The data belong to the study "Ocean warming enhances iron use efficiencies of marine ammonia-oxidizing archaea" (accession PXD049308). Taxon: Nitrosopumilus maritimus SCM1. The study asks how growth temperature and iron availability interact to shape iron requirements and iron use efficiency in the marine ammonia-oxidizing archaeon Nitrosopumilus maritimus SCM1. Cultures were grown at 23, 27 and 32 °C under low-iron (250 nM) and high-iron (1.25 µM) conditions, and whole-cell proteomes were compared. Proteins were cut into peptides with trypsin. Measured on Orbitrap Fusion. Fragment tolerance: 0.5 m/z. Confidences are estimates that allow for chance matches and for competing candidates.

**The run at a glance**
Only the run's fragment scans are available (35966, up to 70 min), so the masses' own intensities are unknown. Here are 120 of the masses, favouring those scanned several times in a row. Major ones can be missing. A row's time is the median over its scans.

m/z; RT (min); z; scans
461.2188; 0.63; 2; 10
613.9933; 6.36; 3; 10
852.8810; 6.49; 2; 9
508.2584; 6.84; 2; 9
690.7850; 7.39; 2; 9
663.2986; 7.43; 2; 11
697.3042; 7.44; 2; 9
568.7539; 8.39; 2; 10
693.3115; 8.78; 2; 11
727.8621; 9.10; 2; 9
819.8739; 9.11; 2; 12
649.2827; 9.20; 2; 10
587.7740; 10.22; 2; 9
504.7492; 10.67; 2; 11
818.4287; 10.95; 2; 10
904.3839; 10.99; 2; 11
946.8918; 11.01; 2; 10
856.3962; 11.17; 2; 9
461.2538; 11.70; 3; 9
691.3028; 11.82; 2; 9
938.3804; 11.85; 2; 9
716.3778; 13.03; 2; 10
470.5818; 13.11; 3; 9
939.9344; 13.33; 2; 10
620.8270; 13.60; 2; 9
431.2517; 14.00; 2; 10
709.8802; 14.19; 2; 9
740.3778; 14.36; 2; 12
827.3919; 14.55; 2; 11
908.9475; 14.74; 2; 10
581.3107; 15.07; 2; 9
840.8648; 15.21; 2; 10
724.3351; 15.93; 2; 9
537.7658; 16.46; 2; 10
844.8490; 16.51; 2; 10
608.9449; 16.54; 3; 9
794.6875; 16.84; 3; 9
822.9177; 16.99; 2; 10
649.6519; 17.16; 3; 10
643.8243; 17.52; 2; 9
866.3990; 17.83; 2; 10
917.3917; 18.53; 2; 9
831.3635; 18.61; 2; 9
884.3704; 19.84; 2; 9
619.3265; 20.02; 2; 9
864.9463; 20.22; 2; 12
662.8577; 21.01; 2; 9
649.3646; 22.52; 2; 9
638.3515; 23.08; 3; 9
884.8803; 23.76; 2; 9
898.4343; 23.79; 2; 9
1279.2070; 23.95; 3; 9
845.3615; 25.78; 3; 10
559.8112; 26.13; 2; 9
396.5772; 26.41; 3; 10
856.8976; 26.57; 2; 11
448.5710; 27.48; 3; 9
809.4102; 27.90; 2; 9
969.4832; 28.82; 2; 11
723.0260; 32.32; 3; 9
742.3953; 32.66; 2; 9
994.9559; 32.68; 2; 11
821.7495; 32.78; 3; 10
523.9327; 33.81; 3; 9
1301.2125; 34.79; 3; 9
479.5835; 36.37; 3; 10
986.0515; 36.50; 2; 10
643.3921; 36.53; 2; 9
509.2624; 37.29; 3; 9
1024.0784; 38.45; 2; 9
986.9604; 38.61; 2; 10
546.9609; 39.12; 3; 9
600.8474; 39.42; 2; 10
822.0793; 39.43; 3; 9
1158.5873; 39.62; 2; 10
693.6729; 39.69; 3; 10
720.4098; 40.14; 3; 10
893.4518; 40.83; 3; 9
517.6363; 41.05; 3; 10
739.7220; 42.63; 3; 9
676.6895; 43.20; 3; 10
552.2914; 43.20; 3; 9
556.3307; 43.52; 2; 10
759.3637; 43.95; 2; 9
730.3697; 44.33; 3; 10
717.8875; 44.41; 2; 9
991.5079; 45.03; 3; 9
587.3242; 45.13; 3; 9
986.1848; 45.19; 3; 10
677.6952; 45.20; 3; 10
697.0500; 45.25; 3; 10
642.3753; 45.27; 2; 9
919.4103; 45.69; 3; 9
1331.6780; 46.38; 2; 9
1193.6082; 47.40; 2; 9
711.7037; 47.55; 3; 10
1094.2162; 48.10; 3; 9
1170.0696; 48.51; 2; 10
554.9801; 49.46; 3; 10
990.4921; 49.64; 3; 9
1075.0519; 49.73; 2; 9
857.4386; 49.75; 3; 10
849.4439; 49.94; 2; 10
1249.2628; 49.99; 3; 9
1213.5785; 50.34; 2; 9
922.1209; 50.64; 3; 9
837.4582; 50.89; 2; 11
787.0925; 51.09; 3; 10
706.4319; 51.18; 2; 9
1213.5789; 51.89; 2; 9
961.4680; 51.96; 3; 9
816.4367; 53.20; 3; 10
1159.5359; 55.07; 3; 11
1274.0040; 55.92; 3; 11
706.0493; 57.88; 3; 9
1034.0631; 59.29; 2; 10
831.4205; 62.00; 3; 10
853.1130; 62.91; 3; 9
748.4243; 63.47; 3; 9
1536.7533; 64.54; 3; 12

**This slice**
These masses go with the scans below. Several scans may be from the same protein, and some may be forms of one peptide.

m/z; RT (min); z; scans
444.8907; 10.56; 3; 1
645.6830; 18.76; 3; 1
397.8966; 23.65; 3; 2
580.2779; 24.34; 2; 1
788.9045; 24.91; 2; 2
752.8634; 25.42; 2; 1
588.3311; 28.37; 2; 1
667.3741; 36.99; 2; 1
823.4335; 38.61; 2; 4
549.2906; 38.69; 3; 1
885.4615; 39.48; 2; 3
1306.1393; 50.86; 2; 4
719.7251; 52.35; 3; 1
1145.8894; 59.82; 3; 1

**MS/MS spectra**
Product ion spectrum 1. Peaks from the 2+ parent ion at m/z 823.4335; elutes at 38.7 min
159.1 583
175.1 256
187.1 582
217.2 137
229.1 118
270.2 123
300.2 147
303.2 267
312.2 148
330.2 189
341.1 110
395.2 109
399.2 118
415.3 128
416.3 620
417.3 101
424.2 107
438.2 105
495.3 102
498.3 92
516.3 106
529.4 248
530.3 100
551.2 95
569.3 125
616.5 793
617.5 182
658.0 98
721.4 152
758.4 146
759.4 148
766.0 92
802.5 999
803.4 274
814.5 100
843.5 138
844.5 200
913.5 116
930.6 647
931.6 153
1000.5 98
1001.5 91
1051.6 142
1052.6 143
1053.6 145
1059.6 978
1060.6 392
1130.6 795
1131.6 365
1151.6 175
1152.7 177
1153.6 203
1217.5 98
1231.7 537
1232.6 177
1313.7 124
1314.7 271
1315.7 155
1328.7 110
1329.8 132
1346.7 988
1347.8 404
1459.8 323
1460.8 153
Marked peaks: 175.1 = y1 | 303.2 = y2 | 416.3 = y3 | 529.4 = y4 | 616.5 = y5 | 802.5 = y6 | 930.6 = y7 | 1059.6 = y8 | 1130.6 = y9 | 1231.7 = y10 | 1346.7 = y11 | 1459.8 = y12 | 187.1 = b2 | 300.2 = b3 | 415.3 = b4 | 516.3 = b5 | 844.5 = b8 | 399.2 = y3-NH3 | 913.5 = y7-NH3 | 1328.7 = y11-H2O | 498.3 = b5-H2O | 569.3 = b6-H2O | 814.5 = precursor-H2O^2 | 417.3 = y3 13C | 530.3 = y4 13C | 617.5 = y5 13C | 803.4 = y6 13C | 931.6 = y7 13C | 1060.6 = y8 13C | 1131.6 = y9 13C | 1232.6 = y10 13C | 1347.8 = y11 13C | 1460.8 = y12 13C
ID: SVIDTAEQWSILQR
Conf.: firm, 99%
Source protein: Uncharacterized protein (Nmar_1475, A9A4R7)

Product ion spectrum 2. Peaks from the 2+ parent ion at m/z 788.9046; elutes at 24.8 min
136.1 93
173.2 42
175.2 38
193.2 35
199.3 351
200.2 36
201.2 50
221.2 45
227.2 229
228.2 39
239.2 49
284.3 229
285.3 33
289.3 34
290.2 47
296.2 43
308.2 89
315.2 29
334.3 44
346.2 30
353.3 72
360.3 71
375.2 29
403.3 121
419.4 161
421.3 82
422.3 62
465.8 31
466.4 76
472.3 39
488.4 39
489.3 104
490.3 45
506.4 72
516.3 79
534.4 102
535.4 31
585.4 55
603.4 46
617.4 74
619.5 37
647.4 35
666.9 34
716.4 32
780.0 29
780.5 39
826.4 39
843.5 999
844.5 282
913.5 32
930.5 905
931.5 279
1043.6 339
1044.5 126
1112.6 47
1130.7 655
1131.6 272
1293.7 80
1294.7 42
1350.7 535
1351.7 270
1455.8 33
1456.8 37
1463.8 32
Marked peaks: 175.2 = y1 | 289.3 = y2 | 360.3 = y3 | 489.3 = y4 | 617.4 = y5 | 843.5 = y7 | 930.5 = y8 | 465.8 = y8^2 | 1043.6 = y9 | 1130.7 = y10 | 1293.7 = y11 | 1350.7 = y12 | 1463.8 = y13 | 227.2 = b2 | 284.3 = b3 | 534.4 = b5 | 647.4 = b6 | 472.3 = y4-NH3 | 826.4 = y7-NH3 | 913.5 = y8-NH3 | 1112.6 = y10-H2O | 516.3 = b5-H2O | 716.4 = b7-H2O | 199.3 = a2 | 419.4 = a4 | 506.4 = a5 | 619.5 = a6 | 780.0 = precursor-H2O^2 | 136.1 = imm Y | 490.3 = y4 13C | 535.4 = b5 13C | 844.5 = y7 13C | 931.5 = y8 13C | 1044.5 = y9 13C | 1131.6 = y10 13C | 1294.7 = y11 13C | 1351.7 = y12 13C
ID: ILGYSLSPEQEANR
Conf.: firm, 99%
Source protein: Uncharacterized protein (Nmar_1475, A9A4R7)

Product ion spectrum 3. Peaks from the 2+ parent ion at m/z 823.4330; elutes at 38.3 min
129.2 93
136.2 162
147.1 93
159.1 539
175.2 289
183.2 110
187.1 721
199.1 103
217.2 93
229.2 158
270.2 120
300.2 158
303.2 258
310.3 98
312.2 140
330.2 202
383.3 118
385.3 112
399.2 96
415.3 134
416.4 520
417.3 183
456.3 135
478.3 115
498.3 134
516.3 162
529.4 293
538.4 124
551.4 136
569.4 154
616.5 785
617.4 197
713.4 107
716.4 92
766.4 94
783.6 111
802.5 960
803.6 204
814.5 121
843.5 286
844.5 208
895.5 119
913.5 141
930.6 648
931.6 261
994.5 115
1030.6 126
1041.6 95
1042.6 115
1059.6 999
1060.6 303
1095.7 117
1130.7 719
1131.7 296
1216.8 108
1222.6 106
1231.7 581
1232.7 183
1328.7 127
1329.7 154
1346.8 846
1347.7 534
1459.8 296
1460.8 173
The same precursor as scan 1 and at about the same time. Shared peaks include scan 1's y5, y6, y7, y8, y9, y10, y11 and y12.
Marked peaks: 175.2 = y1 | 303.2 = y2 | 416.4 = y3 | 529.4 = y4 | 616.5 = y5 | 802.5 = y6 | 930.6 = y7 | 1059.6 = y8 | 1130.7 = y9 | 1231.7 = y10 | 1346.8 = y11 | 1459.8 = y12 | 187.1 = b2 | 300.2 = b3 | 415.3 = b4 | 516.3 = b5 | 716.4 = b7 | 1030.6 = b9 | 399.2 = y3-NH3 | 1041.6 = y8-H2O | 1042.6 = y8-NH3 | 1328.7 = y11-H2O | 1329.7 = y11-NH3 | 498.3 = b5-H2O | 569.4 = b6-H2O | 814.5 = precursor-H2O^2 | 417.3 = y3 13C | 617.4 = y5 13C | 803.6 = y6 13C | 931.6 = y7 13C | 1060.6 = y8 13C | 1131.7 = y9 13C | 1232.7 = y10 13C | 1347.7 = y11 13C | 1460.8 = y12 13C
ID: SVIDTAEQWSILQR
Conf.: firm, 99%
Source protein: Uncharacterized protein (Nmar_1475, A9A4R7)

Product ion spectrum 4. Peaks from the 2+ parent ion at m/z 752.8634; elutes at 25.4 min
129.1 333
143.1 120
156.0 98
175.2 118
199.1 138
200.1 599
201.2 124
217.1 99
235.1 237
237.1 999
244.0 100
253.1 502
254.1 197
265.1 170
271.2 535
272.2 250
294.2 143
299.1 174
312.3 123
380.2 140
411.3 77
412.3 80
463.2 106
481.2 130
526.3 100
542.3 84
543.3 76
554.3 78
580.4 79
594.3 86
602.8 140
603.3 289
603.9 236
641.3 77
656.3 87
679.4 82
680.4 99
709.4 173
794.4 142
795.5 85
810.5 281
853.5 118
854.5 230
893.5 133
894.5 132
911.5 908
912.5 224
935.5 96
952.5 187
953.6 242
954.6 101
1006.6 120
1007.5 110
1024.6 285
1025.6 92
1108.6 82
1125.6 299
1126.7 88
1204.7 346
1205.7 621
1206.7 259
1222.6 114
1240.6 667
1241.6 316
Marked peaks: 175.2 = y1 | 580.4 = y4 | 709.4 = y5 | 810.5 = y6 | 911.5 = y7 | 1024.6 = y8 | 1125.6 = y9 | 1240.6 = y10 | 265.1 = b2 | 380.2 = b3 | 481.2 = b4 | 594.3 = b5 | 271.2 = y2-NH3 | 893.5 = y7-H2O | 1006.6 = y8-H2O | 1108.6 = y9-NH3 | 554.3 = y9-H2O^2 | 1222.6 = y10-H2O | 463.2 = b4-H2O | 237.1 = a2 | 912.5 = y7 13C | 1025.6 = y8 13C | 1126.7 = y9 13C | 1241.6 = y10 13C
ID: TYDTLTTEEYLR
Conf.: firm, 99%
Source protein: Uncharacterized protein (Nmar_1475, A9A4R7)

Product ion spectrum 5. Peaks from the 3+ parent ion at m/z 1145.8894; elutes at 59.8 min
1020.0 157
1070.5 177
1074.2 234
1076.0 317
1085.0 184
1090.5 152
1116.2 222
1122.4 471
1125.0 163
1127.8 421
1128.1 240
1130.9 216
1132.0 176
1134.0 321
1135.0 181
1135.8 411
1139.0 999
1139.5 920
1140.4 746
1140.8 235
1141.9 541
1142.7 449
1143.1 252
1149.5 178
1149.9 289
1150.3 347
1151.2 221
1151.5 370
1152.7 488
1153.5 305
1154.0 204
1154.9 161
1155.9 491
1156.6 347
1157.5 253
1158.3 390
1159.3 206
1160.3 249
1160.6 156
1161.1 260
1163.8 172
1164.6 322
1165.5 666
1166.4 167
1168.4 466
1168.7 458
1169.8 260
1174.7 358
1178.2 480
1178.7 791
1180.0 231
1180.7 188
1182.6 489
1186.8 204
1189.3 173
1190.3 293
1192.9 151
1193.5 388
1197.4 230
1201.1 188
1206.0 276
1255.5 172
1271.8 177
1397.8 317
Marked peaks: nothing assigned
ID: NPFEEVNANNLDDDEILDFWIKPEGIFNK
Conf.: tentative, 60%
Alternatives: another sequence or form [tentative, 40%]
Source protein: Uncharacterized protein (Nmar_1475, A9A4R7), if the peptide is right

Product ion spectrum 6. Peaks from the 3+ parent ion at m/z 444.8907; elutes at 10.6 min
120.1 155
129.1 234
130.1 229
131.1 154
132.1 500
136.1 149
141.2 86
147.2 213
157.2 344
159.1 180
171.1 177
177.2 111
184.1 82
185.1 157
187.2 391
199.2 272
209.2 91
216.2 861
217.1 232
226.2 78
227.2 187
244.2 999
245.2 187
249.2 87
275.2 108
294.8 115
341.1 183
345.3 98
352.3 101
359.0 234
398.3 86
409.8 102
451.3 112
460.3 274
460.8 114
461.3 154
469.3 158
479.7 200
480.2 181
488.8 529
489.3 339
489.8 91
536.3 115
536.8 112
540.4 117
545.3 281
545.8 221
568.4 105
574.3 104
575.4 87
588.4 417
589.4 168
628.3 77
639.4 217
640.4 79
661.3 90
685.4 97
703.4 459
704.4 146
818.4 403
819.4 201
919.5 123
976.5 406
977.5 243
Marked peaks: 147.2 = y1 | 345.3 = y3 | 588.4 = y5 | 294.8 = y5^2 | 703.4 = y6 | 352.3 = y6^2 | 818.4 = y7 | 409.8 = y7^2 | 919.5 = y8 | 460.3 = y8^2 | 976.5 = y9 | 488.8 = y9^2 | 545.3 = y10^2 | 244.2 = b2 | 129.1 = y1-H2O | 226.2 = b2-H2O | 216.2 = a2 | 159.1 = imm W | 589.4 = y5 13C | 704.4 = y6 13C | 819.4 = y7 13C | 977.5 = y9 13C
ID: GWIGTDDSRPTK
Conf.: firm, 99%
Source protein: Transcriptional regulator, TrmB (Nmar_0114, A9A153)

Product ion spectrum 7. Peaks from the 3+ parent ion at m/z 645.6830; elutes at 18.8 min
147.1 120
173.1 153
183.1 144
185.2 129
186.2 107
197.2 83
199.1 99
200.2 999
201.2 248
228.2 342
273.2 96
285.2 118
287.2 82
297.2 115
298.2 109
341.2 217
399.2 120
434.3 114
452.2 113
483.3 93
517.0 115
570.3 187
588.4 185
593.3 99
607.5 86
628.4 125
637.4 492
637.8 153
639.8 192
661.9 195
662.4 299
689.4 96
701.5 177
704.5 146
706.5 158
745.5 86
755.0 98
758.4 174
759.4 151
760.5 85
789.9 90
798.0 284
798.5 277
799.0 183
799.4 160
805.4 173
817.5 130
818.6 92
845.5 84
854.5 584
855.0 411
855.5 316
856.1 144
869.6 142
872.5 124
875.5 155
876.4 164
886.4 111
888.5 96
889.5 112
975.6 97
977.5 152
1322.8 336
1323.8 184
Marked peaks: 147.1 = y1 | 888.5 = y8 | 1322.8 = y12 | 661.9 = y12^2 | 798.0 = y15^2 | 854.5 = y16^2 | 570.3 = y16^3 | 228.2 = b2 | 341.2 = b3 | 628.4 = y6-H2O | 200.2 = a2 or y2-H2O | 639.8 = precursor-H2O^3 | 1323.8 = y12 13C
ID: NLLSGKPISHELQNDAAK
Conf.: good, 90%
Source protein: Uncharacterized protein (Nmar_1475, A9A4R7)

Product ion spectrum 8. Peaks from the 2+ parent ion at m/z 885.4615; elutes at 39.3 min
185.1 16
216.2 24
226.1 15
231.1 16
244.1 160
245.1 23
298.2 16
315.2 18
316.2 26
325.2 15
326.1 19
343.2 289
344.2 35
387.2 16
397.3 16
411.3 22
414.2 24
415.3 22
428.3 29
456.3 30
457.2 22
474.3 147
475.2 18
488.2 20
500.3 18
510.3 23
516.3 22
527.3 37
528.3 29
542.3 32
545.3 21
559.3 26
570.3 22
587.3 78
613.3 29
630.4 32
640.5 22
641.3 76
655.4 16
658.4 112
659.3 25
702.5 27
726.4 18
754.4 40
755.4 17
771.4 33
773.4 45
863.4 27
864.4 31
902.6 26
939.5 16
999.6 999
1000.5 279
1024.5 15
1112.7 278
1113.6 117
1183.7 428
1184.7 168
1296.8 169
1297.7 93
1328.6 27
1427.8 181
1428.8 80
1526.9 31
Marked peaks: 516.3 = y4 | 702.5 = y6 | 773.4 = y7 | 902.6 = y8 | 999.6 = y9 | 1112.7 = y10 | 1183.7 = y11 | 1296.8 = y12 | 1427.8 = y13 | 1526.9 = y14 | 244.1 = b2 | 343.2 = b3 | 474.3 = b4 | 587.3 = b5 | 658.4 = b6 | 771.4 = b7 | 226.1 = b2-H2O | 325.2 = b3-H2O | 456.3 = b4-H2O | 570.3 = b5-NH3 | 641.3 = b6-NH3 | 754.4 = b7-NH3 | 216.2 = a2 | 315.2 = a3 | 559.3 = a5 | 630.4 = a6 | 475.2 = b4 13C | 659.3 = b6 13C | 1000.5 = y9 13C | 1113.6 = y10 13C | 1184.7 = y11 13C | 1297.7 = y12 13C | 1428.8 = y13 13C
ID: NEVMIALPEAGEELVR
Conf.: firm, 99%
Source protein: Transcriptional regulator, TrmB (Nmar_0114, A9A153)

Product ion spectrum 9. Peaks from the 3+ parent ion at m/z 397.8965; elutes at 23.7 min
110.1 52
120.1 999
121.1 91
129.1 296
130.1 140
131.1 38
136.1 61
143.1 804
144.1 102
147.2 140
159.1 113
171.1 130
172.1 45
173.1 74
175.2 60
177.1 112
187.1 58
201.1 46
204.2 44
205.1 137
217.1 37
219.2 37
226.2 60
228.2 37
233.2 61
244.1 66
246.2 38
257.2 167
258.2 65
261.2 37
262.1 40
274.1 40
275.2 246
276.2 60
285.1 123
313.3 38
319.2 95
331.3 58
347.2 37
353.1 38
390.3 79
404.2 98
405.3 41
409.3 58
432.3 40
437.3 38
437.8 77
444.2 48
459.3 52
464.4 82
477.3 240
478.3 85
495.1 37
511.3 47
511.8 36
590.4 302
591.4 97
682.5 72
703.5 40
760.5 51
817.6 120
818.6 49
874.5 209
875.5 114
Marked peaks: 147.2 = y1 | 275.2 = y2 | 390.3 = y3 | 477.3 = y4 | 590.4 = y5 | 703.5 = y6 | 760.5 = y7 | 817.6 = y8 | 409.3 = y8^2 | 874.5 = y9 | 437.8 = y9^2 | 511.3 = y10^2 | 171.1 = b2 | 432.3 = b5 | 129.1 = y1-H2O | 257.2 = y2-H2O | 143.1 = a2 | 404.2 = a5 | 120.1 = imm F | 478.3 = y4 13C | 591.4 = y5 13C | 818.6 = y8 13C | 875.5 = y9 13C
ID: GLFGGGIISDKK
Conf.: firm, 99%
Source protein: Transcriptional regulator, TrmB (Nmar_0114, A9A153)

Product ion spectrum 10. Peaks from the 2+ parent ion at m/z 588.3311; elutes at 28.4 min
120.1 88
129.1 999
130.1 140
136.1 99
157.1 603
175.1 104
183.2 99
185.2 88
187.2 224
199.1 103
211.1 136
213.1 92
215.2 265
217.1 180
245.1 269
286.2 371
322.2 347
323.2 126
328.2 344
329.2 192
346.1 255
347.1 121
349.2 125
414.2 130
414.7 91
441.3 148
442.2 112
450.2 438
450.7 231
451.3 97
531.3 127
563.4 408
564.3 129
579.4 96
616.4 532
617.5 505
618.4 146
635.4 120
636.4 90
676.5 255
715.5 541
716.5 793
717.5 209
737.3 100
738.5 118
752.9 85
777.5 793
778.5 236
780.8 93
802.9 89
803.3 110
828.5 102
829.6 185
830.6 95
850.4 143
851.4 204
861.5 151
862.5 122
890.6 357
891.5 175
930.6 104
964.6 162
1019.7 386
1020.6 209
Marked peaks: 349.2 = y3 | 450.2 = y4 | 563.4 = y5 | 676.5 = y6 | 777.5 = y7 | 890.6 = y8 | 1019.7 = y9 | 157.1 = b2 | 286.2 = b3 | 129.1 = a2 or y1-H2O | 579.4 = precursor-H2O^2 | 564.3 = y5 13C | 778.5 = y7 13C | 891.5 = y8 13C | 1020.6 = y9 13C
ID: GVEITILTSDK
Conf.: firm, 99%
Source protein: Transcriptional regulator, TrmB (Nmar_0114, A9A153)

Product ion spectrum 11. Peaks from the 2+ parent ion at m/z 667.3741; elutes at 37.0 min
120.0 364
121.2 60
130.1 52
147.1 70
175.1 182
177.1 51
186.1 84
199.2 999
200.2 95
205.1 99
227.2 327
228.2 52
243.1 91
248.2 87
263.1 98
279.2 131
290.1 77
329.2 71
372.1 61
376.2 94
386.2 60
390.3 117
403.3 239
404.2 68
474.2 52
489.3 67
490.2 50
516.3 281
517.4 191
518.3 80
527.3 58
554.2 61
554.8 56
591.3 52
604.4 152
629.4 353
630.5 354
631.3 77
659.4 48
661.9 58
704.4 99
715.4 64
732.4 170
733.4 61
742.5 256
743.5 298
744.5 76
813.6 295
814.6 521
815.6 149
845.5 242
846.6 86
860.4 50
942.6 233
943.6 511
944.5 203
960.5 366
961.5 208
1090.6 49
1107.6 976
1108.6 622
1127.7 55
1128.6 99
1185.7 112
Marked peaks: 147.1 = y1 | 248.2 = y2 | 604.4 = y5 | 732.4 = y6 | 845.5 = y7 | 960.5 = y8 | 1107.6 = y9 | 554.2 = y9^2 | 227.2 = b2 | 489.3 = b4 | 130.1 = y1-NH3 | 715.4 = y6-NH3 | 942.6 = y8-H2O | 1090.6 = y9-NH3 | 199.2 = a2 | 120.0 = imm F | 733.4 = y6 13C | 846.6 = y7 13C | 961.5 = y8 13C | 1108.6 = y9 13C
ID: LIFDLQNEITK
Conf.: firm, 99%
Source protein: Uncharacterized protein (Nmar_1475, A9A4R7)

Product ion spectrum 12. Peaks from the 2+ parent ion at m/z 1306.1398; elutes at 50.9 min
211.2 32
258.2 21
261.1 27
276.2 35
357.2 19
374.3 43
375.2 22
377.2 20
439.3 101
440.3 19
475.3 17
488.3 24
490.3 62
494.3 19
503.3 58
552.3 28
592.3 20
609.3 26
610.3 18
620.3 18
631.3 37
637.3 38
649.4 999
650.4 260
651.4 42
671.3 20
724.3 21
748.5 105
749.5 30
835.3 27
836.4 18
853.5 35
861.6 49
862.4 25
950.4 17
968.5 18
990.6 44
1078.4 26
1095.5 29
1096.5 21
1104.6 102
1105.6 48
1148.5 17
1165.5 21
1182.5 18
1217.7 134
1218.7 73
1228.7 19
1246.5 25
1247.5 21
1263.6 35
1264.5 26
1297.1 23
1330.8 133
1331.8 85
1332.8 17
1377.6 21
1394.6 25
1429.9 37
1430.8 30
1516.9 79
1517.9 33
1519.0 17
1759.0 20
Marked peaks: 276.2 = y2 | 439.3 = y3 | 552.3 = y4 | 649.4 = y5 | 748.5 = y6 | 861.6 = y7 | 990.6 = y8 | 1104.6 = y9 | 1217.7 = y10 | 1330.8 = y11 | 1429.9 = y12 | 1516.9 = y13 | 1759.0 = y15 | 261.1 = b2 | 375.2 = b3 | 490.3 = b4 | 637.3 = b5 | 724.3 = b6 | 853.5 = b7 | 1095.5 = b9 | 1182.5 = b10 | 1394.6 = b12 | 258.2 = y2-H2O | 631.3 = y5-H2O | 357.2 = b3-H2O | 620.3 = b5-NH3 | 835.3 = b7-H2O | 950.4 = b8-NH3 | 1078.4 = b9-NH3 | 1165.5 = b10-NH3 | 1263.6 = b11-H2O | 1377.6 = b12-NH3 | 609.3 = a5 | 1297.1 = precursor-H2O^2 | 440.3 = y3 13C | 650.4 = y5 13C | 749.5 = y6 13C | 862.4 = y7 13C | 1096.5 = b9 13C | 1105.6 = y9 13C | 1218.7 = y10 13C | 1331.8 = y11 13C | 1430.8 = y12 13C | 1517.9 = y13 13C
ID: MENDFSENQSVILNELVPLYEK
Conf.: firm, 99%
Source protein: Transcriptional regulator, TrmB (Nmar_0114, A9A153)

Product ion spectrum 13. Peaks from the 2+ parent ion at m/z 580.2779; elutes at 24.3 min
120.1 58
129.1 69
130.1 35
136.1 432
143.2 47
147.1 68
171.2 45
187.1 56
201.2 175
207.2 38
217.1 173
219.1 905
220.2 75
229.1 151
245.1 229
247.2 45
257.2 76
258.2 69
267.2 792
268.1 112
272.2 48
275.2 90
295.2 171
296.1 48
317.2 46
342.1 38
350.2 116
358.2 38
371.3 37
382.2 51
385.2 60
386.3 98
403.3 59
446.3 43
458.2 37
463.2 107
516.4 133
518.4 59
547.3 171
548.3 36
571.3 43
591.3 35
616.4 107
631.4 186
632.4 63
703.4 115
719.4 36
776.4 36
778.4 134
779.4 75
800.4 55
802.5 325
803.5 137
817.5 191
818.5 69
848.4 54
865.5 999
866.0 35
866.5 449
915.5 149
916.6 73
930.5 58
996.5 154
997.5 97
Marked peaks: 147.1 = y1 | 275.2 = y2 | 403.3 = y3 | 516.4 = y4 | 631.4 = y5 | 778.4 = y6 | 865.5 = y7 | 996.5 = y8 | 295.2 = b2 | 382.2 = b3 | 129.1 = y1-H2O | 257.2 = y2-H2O | 385.2 = y3-H2O | 386.3 = y3-NH3 | 848.4 = y7-NH3 | 267.2 = a2 | 571.3 = precursor-H2O^2 | 120.1 = imm F | 632.4 = y5 13C | 779.4 = y6 13C | 997.5 = y8 13C
ID: YMSFDLQQK
Conf.: firm, 99%
Source protein: Uncharacterized protein (Nmar_1475, A9A4R7)

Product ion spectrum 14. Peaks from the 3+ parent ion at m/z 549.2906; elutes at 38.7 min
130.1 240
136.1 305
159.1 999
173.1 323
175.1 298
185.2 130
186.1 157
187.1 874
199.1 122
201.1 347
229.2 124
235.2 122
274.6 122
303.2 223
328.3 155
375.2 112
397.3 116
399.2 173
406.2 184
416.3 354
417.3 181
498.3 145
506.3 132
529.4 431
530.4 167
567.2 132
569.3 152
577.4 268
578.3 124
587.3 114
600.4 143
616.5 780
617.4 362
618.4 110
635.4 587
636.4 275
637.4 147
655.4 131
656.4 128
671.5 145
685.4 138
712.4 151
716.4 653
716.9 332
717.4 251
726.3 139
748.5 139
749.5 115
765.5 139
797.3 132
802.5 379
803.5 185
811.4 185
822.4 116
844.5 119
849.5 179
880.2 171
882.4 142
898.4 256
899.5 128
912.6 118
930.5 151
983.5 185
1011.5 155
Same neutral mass as scan 3, in a different charge state and at about the same time. Recurring here: that scan's b7, y1, y2, y3, y4, y5, y6 and y7.
Marked peaks: 175.1 = y1 | 303.2 = y2 | 416.3 = y3 | 529.4 = y4 | 616.5 = y5 | 802.5 = y6 | 930.5 = y7 | 187.1 = b2 | 587.3 = b6 | 716.4 = b7 | 844.5 = b8 | 912.6 = y7-H2O | 397.3 = b4-H2O | 498.3 = b5-H2O | 159.1 = imm W | 617.4 = y5 13C | 803.5 = y6 13C
ID: SVIDTAEQWSILQR
Conf.: firm, 99%
Source protein: Uncharacterized protein (Nmar_1475, A9A4R7)

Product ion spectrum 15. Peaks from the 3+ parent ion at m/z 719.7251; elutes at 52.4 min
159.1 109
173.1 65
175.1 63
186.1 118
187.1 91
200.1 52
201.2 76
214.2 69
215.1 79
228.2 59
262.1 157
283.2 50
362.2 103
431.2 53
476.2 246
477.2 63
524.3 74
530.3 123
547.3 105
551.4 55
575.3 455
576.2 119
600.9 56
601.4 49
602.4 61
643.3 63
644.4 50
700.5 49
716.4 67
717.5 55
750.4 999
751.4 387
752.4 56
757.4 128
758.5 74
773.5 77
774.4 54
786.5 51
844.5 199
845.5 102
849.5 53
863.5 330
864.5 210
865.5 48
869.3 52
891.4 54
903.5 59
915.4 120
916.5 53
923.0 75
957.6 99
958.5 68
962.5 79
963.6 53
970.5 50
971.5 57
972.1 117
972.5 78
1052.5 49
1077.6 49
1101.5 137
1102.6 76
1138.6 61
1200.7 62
Marked peaks: 700.5 = y7 | 757.4 = y8 | 844.5 = y9 | 957.6 = y10 | 915.4 = b9 | 1101.5 = b10 | 551.4 = b10^2 | 1200.7 = b11 | 600.9 = b11^2 | 970.5 = b19^2 | 200.1 = y2-H2O | 201.2 = y2-NH3 | 228.2 = b3-H2O | 159.1 = imm W | 758.5 = y8 13C | 845.5 = y9 13C | 916.5 = b9 13C | 958.5 = y10 13C | 1102.6 = b10 13C
ID: SGTSEKPDIWVLSGAINIAAK
Conf.: good, 90%
Source protein: Transcriptional regulator, TrmB (Nmar_0114, A9A153)

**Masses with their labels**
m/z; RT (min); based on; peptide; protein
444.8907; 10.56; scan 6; GWIGTDDSRPTK; Transcriptional regulator, TrmB (A9A153)
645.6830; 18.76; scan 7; NLLSGKPISHELQNDAAK; Uncharacterized protein (A9A4R7)
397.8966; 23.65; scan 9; GLFGGGIISDKK; Transcriptional regulator, TrmB (A9A153)
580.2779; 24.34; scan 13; YMSFDLQQK; Uncharacterized protein (A9A4R7)
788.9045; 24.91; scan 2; ILGYSLSPEQEANR; Uncharacterized protein (A9A4R7)
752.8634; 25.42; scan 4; TYDTLTTEEYLR; Uncharacterized protein (A9A4R7)
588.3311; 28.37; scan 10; GVEITILTSDK; Transcriptional regulator, TrmB (A9A153)
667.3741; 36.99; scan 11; LIFDLQNEITK; Uncharacterized protein (A9A4R7)
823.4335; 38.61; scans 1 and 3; SVIDTAEQWSILQR; Uncharacterized protein (A9A4R7)
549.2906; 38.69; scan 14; SVIDTAEQWSILQR; Uncharacterized protein (A9A4R7)
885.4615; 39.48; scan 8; NEVMIALPEAGEELVR; Transcriptional regulator, TrmB (A9A153)
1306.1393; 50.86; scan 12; MENDFSENQSVILNELVPLYEK; Transcriptional regulator, TrmB (A9A153)
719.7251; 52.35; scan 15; SGTSEKPDIWVLSGAINIAAK; Transcriptional regulator, TrmB (A9A153)
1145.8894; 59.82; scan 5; NPFEEVNANNLDDDEILDFWIKPEGIFNK (uncertain); Uncharacterized protein (A9A4R7), if the peptide is right

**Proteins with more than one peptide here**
- Scans 1, 2, 3, 4, 7, 11, 13 and 14: 6 peptides of Uncharacterized protein (Nmar_1475, A9A4R7). These scans cover residues 62-70, 208-218, 270-281, 331-344, 481-498 and 560-573 of its 660 residues. Scan 5 may belong here too.
- Scans 6, 8, 9, 10, 12 and 15: 6 peptides of Transcriptional regulator, TrmB (Nmar_0114, A9A153). These scans cover residues 60-71, 88-130, 140-155, 168-178 and 198-209 of its 255 residues.